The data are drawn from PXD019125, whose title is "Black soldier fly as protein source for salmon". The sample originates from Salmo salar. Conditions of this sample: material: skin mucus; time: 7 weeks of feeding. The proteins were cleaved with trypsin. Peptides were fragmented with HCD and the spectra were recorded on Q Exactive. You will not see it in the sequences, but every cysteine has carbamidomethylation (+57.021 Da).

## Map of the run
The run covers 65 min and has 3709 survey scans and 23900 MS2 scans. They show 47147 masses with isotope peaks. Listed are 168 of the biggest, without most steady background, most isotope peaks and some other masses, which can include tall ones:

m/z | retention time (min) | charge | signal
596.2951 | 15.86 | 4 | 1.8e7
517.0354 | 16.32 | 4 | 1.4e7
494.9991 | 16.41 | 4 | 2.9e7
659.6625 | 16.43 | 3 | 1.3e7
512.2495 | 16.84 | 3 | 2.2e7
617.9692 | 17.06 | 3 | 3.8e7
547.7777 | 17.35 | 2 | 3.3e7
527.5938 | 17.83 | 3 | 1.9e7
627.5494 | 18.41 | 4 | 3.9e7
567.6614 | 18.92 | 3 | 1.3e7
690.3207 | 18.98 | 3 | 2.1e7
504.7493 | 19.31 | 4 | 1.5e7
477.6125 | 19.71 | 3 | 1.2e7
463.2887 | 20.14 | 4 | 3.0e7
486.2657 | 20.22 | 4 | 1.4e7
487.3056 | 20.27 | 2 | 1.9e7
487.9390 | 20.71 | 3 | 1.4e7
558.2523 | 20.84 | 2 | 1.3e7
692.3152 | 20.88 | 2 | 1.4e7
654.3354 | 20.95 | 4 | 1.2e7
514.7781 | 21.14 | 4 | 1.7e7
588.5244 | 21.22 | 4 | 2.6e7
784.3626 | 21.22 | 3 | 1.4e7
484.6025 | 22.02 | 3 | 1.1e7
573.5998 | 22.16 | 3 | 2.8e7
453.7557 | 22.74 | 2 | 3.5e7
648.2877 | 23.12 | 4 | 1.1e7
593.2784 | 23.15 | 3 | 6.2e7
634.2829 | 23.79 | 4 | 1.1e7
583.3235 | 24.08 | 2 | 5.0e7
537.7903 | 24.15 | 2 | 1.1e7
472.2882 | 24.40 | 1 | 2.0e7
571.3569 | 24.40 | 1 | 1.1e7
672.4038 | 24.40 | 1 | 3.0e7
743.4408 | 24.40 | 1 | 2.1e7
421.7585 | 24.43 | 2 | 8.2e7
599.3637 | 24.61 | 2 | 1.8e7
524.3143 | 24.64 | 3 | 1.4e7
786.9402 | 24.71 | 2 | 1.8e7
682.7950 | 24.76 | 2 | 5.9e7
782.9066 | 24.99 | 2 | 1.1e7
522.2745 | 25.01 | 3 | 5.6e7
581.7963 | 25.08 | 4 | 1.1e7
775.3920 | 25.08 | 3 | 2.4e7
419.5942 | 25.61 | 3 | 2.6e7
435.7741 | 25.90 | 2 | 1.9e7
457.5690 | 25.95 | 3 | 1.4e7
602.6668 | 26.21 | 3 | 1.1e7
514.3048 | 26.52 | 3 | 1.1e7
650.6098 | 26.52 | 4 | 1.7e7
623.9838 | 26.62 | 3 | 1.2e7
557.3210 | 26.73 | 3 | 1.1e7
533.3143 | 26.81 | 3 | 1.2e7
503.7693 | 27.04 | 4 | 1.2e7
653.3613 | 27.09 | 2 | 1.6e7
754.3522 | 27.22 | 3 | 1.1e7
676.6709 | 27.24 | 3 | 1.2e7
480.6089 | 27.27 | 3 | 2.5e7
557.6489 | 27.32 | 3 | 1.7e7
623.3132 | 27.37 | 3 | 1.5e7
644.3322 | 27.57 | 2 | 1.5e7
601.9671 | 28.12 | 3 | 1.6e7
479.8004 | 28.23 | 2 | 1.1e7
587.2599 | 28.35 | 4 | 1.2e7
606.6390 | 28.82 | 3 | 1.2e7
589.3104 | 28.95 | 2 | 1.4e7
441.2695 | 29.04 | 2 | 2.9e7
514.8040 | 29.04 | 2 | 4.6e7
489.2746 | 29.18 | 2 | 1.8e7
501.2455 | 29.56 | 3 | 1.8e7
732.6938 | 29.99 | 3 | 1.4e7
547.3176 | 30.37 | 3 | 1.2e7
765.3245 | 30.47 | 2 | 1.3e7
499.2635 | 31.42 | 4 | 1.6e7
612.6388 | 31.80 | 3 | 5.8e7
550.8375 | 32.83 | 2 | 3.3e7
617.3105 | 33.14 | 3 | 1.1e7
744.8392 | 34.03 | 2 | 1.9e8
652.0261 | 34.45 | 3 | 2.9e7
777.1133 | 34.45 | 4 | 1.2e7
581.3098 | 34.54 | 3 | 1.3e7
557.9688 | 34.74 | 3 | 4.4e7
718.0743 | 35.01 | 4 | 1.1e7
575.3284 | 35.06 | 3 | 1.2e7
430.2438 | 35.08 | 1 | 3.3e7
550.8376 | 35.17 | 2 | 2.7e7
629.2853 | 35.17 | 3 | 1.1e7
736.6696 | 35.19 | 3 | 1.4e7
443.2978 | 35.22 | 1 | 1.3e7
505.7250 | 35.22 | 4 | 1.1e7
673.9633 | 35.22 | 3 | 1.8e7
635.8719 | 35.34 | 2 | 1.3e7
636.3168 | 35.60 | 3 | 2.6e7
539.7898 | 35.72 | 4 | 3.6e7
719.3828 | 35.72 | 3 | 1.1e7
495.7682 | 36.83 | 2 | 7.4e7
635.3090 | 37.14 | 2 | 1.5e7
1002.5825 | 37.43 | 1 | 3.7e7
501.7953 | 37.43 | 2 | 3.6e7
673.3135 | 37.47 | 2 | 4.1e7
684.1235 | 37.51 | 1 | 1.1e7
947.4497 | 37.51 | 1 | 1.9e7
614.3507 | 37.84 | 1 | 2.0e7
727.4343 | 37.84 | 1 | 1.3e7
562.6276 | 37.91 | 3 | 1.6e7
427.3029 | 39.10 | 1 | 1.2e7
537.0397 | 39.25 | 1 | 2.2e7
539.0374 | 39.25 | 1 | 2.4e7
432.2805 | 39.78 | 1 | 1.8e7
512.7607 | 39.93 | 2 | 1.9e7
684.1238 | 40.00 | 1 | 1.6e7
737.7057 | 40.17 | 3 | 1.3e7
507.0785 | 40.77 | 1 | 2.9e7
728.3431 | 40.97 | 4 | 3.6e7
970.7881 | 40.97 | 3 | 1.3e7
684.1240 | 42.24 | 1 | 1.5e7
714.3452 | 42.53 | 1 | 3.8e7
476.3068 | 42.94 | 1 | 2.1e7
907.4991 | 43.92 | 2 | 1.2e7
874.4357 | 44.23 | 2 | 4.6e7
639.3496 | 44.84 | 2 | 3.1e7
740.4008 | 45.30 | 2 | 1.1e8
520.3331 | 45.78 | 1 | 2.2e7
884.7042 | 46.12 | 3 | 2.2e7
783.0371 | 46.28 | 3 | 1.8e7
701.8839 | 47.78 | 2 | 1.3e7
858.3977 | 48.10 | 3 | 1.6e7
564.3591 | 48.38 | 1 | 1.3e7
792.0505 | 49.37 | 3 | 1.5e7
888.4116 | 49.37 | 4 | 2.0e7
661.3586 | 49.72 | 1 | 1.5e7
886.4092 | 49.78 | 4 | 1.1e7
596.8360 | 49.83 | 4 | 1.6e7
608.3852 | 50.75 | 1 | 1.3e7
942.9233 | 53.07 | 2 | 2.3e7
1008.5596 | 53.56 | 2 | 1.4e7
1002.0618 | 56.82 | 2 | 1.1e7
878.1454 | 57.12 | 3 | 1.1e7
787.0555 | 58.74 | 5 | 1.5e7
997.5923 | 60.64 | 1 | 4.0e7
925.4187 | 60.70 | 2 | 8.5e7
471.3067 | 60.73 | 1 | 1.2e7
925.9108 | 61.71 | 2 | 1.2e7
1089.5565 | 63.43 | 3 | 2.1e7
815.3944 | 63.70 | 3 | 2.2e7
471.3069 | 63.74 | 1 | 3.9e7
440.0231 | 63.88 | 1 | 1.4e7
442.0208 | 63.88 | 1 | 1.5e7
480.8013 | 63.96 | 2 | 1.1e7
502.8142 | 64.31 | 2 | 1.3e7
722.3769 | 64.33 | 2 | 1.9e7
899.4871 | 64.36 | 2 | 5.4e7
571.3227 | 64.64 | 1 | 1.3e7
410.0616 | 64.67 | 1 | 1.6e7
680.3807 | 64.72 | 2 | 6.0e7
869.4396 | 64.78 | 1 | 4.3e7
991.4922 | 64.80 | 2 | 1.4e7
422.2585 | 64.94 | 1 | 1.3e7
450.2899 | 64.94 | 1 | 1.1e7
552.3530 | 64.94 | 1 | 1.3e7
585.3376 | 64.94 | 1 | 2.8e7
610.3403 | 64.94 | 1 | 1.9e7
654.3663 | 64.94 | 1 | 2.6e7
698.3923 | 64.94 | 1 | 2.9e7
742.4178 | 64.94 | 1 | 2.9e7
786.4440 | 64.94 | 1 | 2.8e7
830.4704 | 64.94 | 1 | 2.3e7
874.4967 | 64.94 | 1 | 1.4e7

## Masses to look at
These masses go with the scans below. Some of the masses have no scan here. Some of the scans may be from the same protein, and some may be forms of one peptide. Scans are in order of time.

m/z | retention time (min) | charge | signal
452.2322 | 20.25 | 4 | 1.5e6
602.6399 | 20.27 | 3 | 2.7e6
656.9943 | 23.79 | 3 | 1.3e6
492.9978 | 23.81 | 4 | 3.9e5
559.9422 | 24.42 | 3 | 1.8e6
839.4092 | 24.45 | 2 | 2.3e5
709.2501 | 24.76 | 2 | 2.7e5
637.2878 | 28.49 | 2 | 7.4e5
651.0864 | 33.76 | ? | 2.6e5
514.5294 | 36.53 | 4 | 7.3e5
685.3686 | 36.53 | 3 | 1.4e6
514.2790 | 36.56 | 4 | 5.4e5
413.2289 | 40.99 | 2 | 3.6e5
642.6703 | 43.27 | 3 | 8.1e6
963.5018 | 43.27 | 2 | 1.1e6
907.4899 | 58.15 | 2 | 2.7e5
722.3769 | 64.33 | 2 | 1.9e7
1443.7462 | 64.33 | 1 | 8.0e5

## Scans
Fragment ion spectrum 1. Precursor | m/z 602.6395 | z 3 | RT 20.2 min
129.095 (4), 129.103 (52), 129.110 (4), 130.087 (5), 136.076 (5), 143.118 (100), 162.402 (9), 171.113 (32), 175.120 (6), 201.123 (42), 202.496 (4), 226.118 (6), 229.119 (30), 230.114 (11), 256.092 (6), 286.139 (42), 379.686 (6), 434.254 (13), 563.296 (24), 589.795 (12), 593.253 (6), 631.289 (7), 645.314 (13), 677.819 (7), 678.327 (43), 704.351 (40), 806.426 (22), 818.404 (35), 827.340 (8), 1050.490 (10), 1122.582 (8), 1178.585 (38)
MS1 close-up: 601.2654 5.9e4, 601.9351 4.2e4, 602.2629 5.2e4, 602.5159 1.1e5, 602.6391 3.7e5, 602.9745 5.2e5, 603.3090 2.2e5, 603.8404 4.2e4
Assigned peaks: y3 (434.254) | y4 (563.296) | y5 (678.327) | y6 (806.426) | y10 (1178.585) | y10++ (589.795) | y12++ (704.351) | y14++ (818.404) | b2 (171.113) | b3 (286.139) | y1-H2O (129.103) | y1-NH3 (130.087) | y11-NH3++ (645.314) | a2 (143.118) | int. DI-CO (201.123) | int. DI (229.119) | int. TQ (230.114)
Possible sequences:
* AVDITQGSEVKDEMRK	99%
From: SH3 domain-binding glutamic acid-rich-like protein 3 (SH3L3, B5X6G0)

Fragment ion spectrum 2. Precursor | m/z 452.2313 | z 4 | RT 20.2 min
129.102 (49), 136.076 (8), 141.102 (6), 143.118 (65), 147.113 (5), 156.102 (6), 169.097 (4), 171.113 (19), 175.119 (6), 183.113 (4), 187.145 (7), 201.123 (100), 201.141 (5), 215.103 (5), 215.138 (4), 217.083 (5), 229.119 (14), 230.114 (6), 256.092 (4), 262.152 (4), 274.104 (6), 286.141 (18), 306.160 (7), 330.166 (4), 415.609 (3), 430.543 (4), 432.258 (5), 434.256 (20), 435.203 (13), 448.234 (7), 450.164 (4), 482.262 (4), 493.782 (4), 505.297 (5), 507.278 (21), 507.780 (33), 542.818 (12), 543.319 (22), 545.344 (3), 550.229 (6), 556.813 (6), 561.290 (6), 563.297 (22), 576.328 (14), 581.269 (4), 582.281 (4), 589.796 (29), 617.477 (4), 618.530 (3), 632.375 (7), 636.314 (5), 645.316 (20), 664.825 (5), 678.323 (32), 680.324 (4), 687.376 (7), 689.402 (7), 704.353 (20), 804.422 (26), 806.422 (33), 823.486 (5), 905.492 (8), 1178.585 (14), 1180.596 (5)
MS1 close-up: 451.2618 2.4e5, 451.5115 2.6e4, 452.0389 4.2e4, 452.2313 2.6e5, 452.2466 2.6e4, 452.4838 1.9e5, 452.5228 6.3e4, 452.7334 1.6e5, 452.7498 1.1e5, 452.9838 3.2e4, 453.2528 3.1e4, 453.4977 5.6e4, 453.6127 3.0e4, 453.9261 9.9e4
Same neutral mass as scan 1, at another charge and at about the same time. The peaks in common include that scan's b3, y3, y4, y5, y6, y10, y10++ and y12++.
Assigned peaks: y1 (147.113) | y3 (434.256) | y4 (563.297) | y5 (678.323) | y6 (806.422) | y7 (905.492) | y9++ (561.290) | y10 (1178.585) | y10++ (589.796) | y12++ (704.353) | b2 (171.113) | b3 (286.141) | y1-H2O (129.102) | y11-NH3++ (645.316) | b5-H2O (482.262) | a2 (143.118) | int. GSE-H2O (256.092) | int. GSE (274.104) | int. DIT (330.166)
Possible sequences:
* AVDITQGSEVKDEMRK	99%
From: SH3 domain-binding glutamic acid-rich-like protein 3 (SH3L3, B5X6G0)

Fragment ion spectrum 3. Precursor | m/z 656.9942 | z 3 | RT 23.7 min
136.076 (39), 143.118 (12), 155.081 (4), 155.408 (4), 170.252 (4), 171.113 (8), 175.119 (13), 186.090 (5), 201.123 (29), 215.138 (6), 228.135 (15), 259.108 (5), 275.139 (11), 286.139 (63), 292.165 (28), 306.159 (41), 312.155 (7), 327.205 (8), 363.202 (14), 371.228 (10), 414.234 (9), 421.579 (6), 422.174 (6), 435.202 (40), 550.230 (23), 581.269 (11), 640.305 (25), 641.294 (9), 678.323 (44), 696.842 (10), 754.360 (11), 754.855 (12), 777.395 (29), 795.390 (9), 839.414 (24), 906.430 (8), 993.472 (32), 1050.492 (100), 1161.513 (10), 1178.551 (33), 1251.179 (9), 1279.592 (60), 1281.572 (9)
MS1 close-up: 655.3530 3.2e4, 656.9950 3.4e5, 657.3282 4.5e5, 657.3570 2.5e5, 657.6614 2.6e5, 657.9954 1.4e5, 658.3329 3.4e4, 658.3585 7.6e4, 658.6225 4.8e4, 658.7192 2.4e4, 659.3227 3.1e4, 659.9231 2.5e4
Assigned peaks: y1 (175.119) | y2 (306.159) | y3 (435.202) | y4 (550.230) | y5 (678.323) | y6 (777.395) | y7 (906.430) | y8 (993.472) | y9 (1050.492) | y10 (1178.551) | y11 (1279.592) | y11++ (640.305) | y12++ (696.842) | y13++ (754.360) | y15++ (839.414) | b2 (292.165) | b3 (363.202) | y10-NH3 (1161.513) | y10-NH3++ (581.269) | y14-NH3++ (795.390) | b2-NH3 (275.139) | int. AV-CO (143.118) | int. AV (171.113) | int. IT (215.138) | int. AVD (286.139) | int. KAVD (414.234) | immonium Y (136.076) | y13++ M+1 (754.855)
Possible sequences:
* YKAVDITQGSEVKDEMR	99%
From: SH3 domain-binding glutamic acid-rich-like protein 3 (SH3L3, B5X6G0)

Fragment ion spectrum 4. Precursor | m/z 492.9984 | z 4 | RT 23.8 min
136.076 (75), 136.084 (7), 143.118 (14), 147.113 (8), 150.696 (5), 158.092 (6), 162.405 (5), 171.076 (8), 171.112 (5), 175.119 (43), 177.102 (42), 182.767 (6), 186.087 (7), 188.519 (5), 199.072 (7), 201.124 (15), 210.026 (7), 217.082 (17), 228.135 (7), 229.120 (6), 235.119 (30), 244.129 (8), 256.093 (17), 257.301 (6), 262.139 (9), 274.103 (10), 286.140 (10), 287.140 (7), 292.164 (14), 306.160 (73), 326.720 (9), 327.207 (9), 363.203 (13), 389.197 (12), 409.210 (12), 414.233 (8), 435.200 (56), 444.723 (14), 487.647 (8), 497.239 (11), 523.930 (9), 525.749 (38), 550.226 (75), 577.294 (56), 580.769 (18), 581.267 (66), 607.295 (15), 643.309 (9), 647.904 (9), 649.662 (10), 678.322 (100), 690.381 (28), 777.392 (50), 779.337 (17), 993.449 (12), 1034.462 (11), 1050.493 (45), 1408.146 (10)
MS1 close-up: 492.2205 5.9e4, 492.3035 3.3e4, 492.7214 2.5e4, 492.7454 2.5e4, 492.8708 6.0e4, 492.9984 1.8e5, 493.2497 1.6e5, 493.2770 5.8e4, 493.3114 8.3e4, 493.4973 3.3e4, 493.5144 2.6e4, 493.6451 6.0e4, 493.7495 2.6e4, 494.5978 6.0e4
Same neutral mass as scan 3, in a different charge state and at about the same time. The peaks in common include that scan's y1, y2, y3, y4, y5, y6, y8 and y9.
Assigned peaks: y1 (175.119) | y2 (306.160) | y3 (435.200) | y4 (550.226) | y5 (678.322) | y6 (777.392) | y6++ (389.197) | y8 (993.449) | y8++ (497.239) | y9 (1050.493) | y9++ (525.749) | b2 (292.164) | b3 (363.203) | b5 (577.294) | b6 (690.381) | y1-NH3 (158.092) | y7-H2O++ (444.723) | y10-H2O++ (580.769) | y10-NH3++ (581.267) | int. AV-CO (143.118) | int. AV (171.112) | int. QG (186.087) | int. SE-H2O (199.072) | int. DI-CO (201.124) | int. SE (217.082) | int. DI (229.120) | int. KD (244.129) | int. GSE-H2O (256.093) | int. GSE (274.103) | int. AVD (286.140) | int. KAVD (414.233) | immonium Y (136.076)
Possible sequences:
* YKAVDITQGSEVKDEMR	99%
From: SH3 domain-binding glutamic acid-rich-like protein 3 (SH3L3, B5X6G0)

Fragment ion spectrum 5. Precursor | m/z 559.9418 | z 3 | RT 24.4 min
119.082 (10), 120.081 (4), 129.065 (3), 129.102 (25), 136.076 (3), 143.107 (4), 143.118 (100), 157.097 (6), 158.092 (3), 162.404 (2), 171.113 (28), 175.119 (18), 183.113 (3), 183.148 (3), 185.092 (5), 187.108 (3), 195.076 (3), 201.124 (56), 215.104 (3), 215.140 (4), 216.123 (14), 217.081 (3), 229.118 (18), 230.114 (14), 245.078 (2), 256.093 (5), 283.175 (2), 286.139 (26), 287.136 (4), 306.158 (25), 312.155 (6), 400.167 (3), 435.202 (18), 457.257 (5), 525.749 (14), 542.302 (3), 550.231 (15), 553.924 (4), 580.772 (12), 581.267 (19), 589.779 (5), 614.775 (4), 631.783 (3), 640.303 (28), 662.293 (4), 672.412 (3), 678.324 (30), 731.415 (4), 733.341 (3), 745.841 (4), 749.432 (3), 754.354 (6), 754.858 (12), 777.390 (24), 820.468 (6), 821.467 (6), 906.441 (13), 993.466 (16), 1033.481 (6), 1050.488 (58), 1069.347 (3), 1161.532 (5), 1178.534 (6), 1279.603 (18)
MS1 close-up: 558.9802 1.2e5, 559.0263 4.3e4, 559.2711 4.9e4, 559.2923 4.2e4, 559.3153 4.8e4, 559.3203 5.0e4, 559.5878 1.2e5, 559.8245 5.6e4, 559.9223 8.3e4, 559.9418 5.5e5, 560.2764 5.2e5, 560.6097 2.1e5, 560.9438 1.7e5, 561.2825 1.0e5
Relative to scan 2, the neutral mass is about 128.09 Da lighter. The peaks in common include scan 2's b2 and b3. Shifted by that mass: scan 2's y3 to 306.158 (y2 here), y4 to 435.202 (y3 here), y5 to 550.231 (y4 here), y6 to 678.324 (y5 here), y7 to 777.390 (y6 here).
Assigned peaks: y1 (175.119) | y2 (306.158) | y3 (435.202) | y4 (550.231) | y5 (678.324) | y6 (777.390) | y7 (906.441) | y8 (993.466) | y9 (1050.488) | y9++ (525.749) | y10 (1178.534) | y10++ (589.779) | y11 (1279.603) | y11++ (640.303) | y13++ (754.354) | b2 (171.113) | b3 (286.139) | y1-NH3 (158.092) | y10-NH3 (1161.532) | y10-H2O++ (580.772) | y10-NH3++ (581.267) | y11-NH3++ (631.783) | y13-NH3++ (745.841) | a2 (143.118) | int. VD-CO (187.108) | int. DI-CO (201.124) | int. VD (215.104) | int. IT (215.140) | int. SE (217.081) | int. DI (229.118) | int. TQ (230.114) | int. DE (245.078) | int. TQG (287.136)
Possible sequences:
* AVDITQGSEVKDEMR	99%
From: SH3 domain-binding glutamic acid-rich-like protein 3 (SH3L3, B5X6G0)

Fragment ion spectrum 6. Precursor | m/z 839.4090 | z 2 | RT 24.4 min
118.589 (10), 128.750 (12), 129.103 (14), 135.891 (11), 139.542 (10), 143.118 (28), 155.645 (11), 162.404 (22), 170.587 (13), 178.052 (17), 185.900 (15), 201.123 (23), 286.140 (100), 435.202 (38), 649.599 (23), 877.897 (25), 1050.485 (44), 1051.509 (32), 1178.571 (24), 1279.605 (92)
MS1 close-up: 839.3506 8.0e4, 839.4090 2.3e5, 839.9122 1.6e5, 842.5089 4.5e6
Same neutral mass as scan 5, in a different charge state and at about the same time. The peaks in common include that scan's b3, y3, y9 and y11.
Assigned peaks: y3 (435.202) | y9 (1050.485) | y11 (1279.605) | b3 (286.140) | a2 (143.118)
Possible sequences:
* AVDITQGSEVKDEMR	90%
From: SH3 domain-binding glutamic acid-rich-like protein 3 (SH3L3, B5X6G0)

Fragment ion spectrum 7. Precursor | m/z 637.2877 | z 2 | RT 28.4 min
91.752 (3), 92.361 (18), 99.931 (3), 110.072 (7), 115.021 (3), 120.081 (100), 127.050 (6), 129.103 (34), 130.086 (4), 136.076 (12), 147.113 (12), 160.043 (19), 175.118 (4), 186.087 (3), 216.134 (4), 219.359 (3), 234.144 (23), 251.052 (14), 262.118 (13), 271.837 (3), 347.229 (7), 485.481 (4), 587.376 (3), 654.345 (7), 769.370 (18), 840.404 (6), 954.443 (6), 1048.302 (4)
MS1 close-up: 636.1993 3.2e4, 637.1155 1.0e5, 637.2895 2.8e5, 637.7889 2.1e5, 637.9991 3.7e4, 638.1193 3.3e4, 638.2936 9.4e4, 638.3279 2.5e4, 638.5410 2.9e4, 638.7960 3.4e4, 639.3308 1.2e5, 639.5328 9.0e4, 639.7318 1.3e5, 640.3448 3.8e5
Assigned peaks: none
Possible sequences: no peptide assigned

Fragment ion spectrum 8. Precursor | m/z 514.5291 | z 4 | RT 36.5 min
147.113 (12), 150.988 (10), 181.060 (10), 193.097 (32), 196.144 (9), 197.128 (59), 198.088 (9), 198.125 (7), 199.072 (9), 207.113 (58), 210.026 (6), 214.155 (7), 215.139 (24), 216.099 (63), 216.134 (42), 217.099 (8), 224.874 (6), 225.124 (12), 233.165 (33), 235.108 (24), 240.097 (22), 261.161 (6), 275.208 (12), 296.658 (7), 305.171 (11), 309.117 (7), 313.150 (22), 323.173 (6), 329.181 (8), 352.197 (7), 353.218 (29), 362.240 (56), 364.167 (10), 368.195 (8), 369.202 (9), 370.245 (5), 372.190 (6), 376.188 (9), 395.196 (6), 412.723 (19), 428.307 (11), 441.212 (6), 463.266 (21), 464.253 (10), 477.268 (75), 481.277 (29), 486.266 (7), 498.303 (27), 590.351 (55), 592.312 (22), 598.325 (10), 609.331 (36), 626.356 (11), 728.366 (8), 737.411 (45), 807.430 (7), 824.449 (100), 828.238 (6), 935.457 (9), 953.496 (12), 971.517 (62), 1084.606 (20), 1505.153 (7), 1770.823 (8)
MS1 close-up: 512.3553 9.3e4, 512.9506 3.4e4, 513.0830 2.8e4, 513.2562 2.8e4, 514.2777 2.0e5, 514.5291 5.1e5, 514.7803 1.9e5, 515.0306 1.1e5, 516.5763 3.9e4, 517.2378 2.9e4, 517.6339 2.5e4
Assigned peaks: y1 (147.113) | y2 (275.208) | y3 (362.240) | y4 (477.268) | y5 (590.351) | y6 (737.411) | y7 (824.449) | y7++ (412.723) | y8 (971.517) | y8++ (486.266) | y9 (1084.606) | y7-NH3 (807.430) | y8-H2O (953.496) | y10-NH3++ (598.325) | b2-H2O (225.124) | b3-H2O (353.218) | b4-H2O (481.277) | b5-H2O (609.331) | b5-H2O++ (305.171) | b6-H2O++ (369.202) | a2 (215.139) | int. QS-H2O (198.088) | int. SK-H2O (198.125) | int. FS-CO (207.113) | int. QS (216.099) | int. SK (216.134) | int. FS-H2O (217.099) | int. IF-CO (233.165) | int. FS (235.108) | int. IF (261.161) | int. SQI (329.181) | int. LKQ (370.245) | int. FLD (376.188) | int. LKQQ (498.303)
Possible sequences:
* ELKQQQSQIFSFLDSKK isolated at M+1	99%
From: SH3 domain-binding glutamic acid-rich-like protein 3 (SH3L3, B5X6G0)

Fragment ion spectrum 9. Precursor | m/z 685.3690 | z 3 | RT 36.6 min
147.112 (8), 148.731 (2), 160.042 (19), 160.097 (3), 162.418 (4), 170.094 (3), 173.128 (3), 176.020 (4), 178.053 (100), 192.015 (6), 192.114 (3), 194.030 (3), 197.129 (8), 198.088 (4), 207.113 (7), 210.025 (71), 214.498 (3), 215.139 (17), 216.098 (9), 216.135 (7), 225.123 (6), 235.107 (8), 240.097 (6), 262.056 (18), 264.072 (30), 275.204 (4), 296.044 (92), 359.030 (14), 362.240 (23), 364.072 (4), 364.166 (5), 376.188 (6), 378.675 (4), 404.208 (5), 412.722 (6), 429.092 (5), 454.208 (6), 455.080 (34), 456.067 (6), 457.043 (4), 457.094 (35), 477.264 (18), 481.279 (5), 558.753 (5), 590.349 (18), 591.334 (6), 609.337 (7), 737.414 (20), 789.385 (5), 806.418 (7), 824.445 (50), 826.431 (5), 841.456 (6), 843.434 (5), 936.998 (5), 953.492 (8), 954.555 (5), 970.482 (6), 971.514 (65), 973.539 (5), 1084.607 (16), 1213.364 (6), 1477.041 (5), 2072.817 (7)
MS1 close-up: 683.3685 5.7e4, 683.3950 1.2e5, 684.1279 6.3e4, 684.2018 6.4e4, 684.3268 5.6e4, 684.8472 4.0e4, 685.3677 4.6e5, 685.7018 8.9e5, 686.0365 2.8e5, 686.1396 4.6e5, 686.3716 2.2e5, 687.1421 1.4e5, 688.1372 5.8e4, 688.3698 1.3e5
Assigned peaks: y1 (147.112) | y2 (275.204) | y3 (362.240) | y4 (477.264) | y5 (590.349) | y6 (737.414) | y7 (824.445) | y7++ (412.722) | y8 (971.514) | y9 (1084.607) | b8 (970.482) | y7-NH3++ (404.208) | y8-H2O (953.492) | b2-H2O (225.123) | b4-H2O (481.279) | b5-H2O (609.337) | a2 (215.139)
Possible sequences:
* ELKQQQSQIFSFLDSKK	99%
From: SH3 domain-binding glutamic acid-rich-like protein 3 (SH3L3, B5X6G0)

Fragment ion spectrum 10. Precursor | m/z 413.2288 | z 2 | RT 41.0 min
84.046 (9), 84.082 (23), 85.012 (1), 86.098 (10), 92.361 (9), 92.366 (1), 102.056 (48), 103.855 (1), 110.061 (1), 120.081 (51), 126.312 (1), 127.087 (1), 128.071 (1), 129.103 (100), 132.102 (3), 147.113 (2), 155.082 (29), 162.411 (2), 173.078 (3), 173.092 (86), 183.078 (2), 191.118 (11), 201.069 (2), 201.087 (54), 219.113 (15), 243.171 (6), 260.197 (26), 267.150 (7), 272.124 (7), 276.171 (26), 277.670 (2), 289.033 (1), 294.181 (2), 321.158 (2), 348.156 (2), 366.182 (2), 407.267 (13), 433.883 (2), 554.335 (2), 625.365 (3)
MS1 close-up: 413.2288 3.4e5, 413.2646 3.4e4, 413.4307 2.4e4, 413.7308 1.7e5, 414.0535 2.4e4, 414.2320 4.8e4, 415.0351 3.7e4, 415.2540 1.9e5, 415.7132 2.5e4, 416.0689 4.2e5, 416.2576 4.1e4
Assigned peaks: y1 (132.102) | y2 (260.197) | y3 (407.267) | y4 (554.335) | y4++ (277.670) | b2 (201.087) | b3 (272.124) | y2-NH3 (243.171) | b2-H2O (183.078) | a2 (173.092) | int. AF-CO (191.118) | int. AF (219.113) | int. FK (276.171) | int. EAF (348.156) | int. AFF (366.182) | immonium E-H2O (84.046) | immonium K-NH3 (84.082) | immonium L/I (86.098) | immonium E (102.056) | immonium F (120.081)
Possible sequences:
* AEAFFKL	75%
From: SH3 domain-binding glutamic acid-rich-like protein 3 (SH3L3, B5X6G0), if the peptide is right

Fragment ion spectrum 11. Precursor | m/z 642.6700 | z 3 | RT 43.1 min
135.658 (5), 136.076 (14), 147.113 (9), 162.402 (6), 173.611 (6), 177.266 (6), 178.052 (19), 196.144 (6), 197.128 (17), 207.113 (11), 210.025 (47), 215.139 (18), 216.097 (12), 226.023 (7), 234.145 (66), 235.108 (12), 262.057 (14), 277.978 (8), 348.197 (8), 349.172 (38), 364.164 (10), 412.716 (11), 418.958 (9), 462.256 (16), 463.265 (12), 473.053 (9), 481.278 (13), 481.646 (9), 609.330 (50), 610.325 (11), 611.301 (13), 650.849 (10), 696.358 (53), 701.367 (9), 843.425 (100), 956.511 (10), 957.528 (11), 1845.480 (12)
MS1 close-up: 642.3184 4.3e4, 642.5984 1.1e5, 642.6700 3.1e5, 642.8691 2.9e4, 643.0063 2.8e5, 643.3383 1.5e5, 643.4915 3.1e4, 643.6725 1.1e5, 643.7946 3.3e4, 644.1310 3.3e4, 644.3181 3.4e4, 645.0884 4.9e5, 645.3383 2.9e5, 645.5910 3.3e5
Compared with scan 9, the neutral mass is about 128.10 Da lighter. Recurring here: that scan's y1. Moved by the same mass: scan 9's y3 to 234.145 (y2 here), y4 to 349.172 (y3 here), y5 to 462.256 (y4 here), y6 to 609.330 (y5 here), y7 to 696.358 (y6 here).
Assigned peaks: y1 (147.113) | y2 (234.145) | y3 (349.172) | y4 (462.256) | y5 (609.330) | y6 (696.358) | y7 (843.425) | y8 (956.511) | b4-H2O (481.278) | b5-NH3 (610.325) | b7-H2O++ (412.716) | a2 (215.139) | int. FS-CO (207.113) | int. QS (216.097) | int. FS (235.108)
Possible sequences:
* ELKQQQSQIFSFLDSK	99%
From: SH3 domain-binding glutamic acid-rich-like protein 3 (SH3L3, B5X6G0)

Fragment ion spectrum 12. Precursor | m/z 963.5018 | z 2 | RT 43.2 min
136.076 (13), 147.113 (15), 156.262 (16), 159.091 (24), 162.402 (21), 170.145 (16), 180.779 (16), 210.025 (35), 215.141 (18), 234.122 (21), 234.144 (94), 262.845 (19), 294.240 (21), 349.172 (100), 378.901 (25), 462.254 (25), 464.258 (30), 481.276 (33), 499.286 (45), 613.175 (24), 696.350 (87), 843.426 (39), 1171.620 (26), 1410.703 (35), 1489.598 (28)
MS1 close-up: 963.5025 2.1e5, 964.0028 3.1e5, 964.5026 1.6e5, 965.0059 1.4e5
Same neutral mass as scan 11, at another charge and at about the same time. The peaks in common include that scan's y1, y2, y3, y4, y6 and y7.
Assigned peaks: y1 (147.113) | y2 (234.144) | y3 (349.172) | y4 (462.254) | y6 (696.350) | y7 (843.426) | b4 (499.286) | y12-NH3 (1410.703) | b4-H2O (481.276) | a2 (215.141)
Possible sequences:
* ELKQQQSQIFSFLDSK	99%
From: SH3 domain-binding glutamic acid-rich-like protein 3 (SH3L3, B5X6G0)

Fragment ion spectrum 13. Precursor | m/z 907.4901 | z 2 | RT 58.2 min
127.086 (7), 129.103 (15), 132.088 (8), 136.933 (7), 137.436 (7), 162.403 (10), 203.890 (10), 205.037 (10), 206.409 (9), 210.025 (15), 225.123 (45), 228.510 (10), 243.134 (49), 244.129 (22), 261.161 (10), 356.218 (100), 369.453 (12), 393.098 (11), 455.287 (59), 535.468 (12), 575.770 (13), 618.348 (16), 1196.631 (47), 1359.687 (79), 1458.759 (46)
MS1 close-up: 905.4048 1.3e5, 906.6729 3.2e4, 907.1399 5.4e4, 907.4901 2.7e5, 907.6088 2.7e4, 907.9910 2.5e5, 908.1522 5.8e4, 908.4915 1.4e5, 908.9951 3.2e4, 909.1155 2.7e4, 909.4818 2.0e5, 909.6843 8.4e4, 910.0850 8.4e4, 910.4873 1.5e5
Assigned peaks: y11 (1196.631) | y12 (1359.687) | y13 (1458.759) | b2 (243.134) | b3 (356.218) | b4 (455.287) | b5 (618.348) | y1-H2O (129.103) | b2-H2O (225.123) | int. VSG (244.129)
Possible sequences:
* [Acetyl]-SIIVYFSSVSGSRELK	90%
From: SH3 domain-binding glutamic acid-rich-like protein 3 (SH3L3, B5X6G0)

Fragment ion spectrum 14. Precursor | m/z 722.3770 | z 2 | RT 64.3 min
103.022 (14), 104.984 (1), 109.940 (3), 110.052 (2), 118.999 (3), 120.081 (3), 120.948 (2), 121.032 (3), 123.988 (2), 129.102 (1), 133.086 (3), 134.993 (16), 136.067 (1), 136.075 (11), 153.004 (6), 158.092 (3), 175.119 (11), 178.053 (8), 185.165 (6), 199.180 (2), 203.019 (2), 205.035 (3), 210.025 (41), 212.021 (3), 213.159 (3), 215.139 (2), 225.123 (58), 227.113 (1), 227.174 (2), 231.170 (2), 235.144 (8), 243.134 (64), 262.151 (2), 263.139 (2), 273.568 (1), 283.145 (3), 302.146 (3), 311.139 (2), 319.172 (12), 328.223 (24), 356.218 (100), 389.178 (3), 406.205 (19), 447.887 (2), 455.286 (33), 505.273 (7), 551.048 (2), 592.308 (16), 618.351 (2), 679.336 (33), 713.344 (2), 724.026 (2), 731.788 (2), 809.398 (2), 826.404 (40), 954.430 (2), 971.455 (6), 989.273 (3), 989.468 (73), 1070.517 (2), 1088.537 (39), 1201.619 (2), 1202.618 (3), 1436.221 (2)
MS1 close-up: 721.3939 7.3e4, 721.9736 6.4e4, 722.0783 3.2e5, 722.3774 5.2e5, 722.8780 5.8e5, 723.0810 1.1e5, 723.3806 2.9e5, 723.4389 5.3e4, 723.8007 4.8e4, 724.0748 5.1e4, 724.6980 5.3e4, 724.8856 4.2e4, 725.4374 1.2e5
Against scan 13, the neutral mass is about 370.23 Da lighter. The peaks in common include scan 13's b2, b3, b4 and b5. Shifted by that mass: that scan's y11 to 826.404 (y8 here), y12 to 989.468 (y9 here), y13 to 1088.537 (y10 here).
Assigned peaks: y1 (175.119) | y2 (262.151) | y3 (319.172) | y4 (406.205) | y5 (505.273) | y6 (592.308) | y7 (679.336) | y8 (826.404) | y9 (989.468) | y10 (1088.537) | y11 (1201.619) | b2 (243.134) | b3 (356.218) | b4 (455.286) | b5 (618.351) | y1-NH3 (158.092) | y3-NH3 (302.146) | y4-NH3 (389.178) | y9-H2O (971.455) | y10-H2O (1070.517) | b2-H2O (225.123) | a2 (215.139) | a3 (328.223) | int. IV-CO (185.165) | int. II-CO (199.180) | int. IV (213.159) | int. II (227.174) | int. VY-CO (235.144) | int. VY (263.139) | int. YF-CO (283.145) | int. YF (311.139) | immonium F (120.081) | immonium Y (136.075)
Possible sequences:
* [Acetyl]-SIIVYFSSVSGSR	99%
From: SH3 domain-binding glutamic acid-rich-like protein 3 (SH3L3, B5X6G0)

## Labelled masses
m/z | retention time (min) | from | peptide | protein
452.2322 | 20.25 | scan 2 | AVDITQGSEVKDEMRK | SH3L3
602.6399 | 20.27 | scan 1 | AVDITQGSEVKDEMRK | SH3L3
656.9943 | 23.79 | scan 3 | YKAVDITQGSEVKDEMR | SH3L3
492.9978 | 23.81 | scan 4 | YKAVDITQGSEVKDEMR | SH3L3
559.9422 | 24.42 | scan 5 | AVDITQGSEVKDEMR | SH3L3
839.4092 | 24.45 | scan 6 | AVDITQGSEVKDEMR | SH3L3
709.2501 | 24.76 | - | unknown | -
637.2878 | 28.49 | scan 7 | unknown | -
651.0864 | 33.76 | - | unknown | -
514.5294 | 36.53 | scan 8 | ELKQQQSQIFSFLDSKK isolated at M+1 | SH3L3
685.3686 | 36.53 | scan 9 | ELKQQQSQIFSFLDSKK | SH3L3
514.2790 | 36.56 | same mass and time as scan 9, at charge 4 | ELKQQQSQIFSFLDSKK | SH3L3
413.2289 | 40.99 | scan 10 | AEAFFKL (uncertain) | SH3L3, if the peptide is right
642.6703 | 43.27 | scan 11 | ELKQQQSQIFSFLDSK | SH3L3
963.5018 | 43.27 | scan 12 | ELKQQQSQIFSFLDSK | SH3L3
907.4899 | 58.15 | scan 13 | [Acetyl]-SIIVYFSSVSGSRELK | SH3L3
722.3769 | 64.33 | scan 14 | [Acetyl]-SIIVYFSSVSGSR | SH3L3
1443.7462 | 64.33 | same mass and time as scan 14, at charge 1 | [Acetyl]-SIIVYFSSVSGSR | SH3L3

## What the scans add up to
- Scans 1, 2, 3, 4, 5, 6, 8, 9, 11, 12, 13 and 14: 7 peptides of SH3 domain-binding glutamic acid-rich-like protein 3 (SH3L3, B5X6G0). These scans cover residues 2-31 and 34-51 of its 91 residues. Scan 10 may belong here too.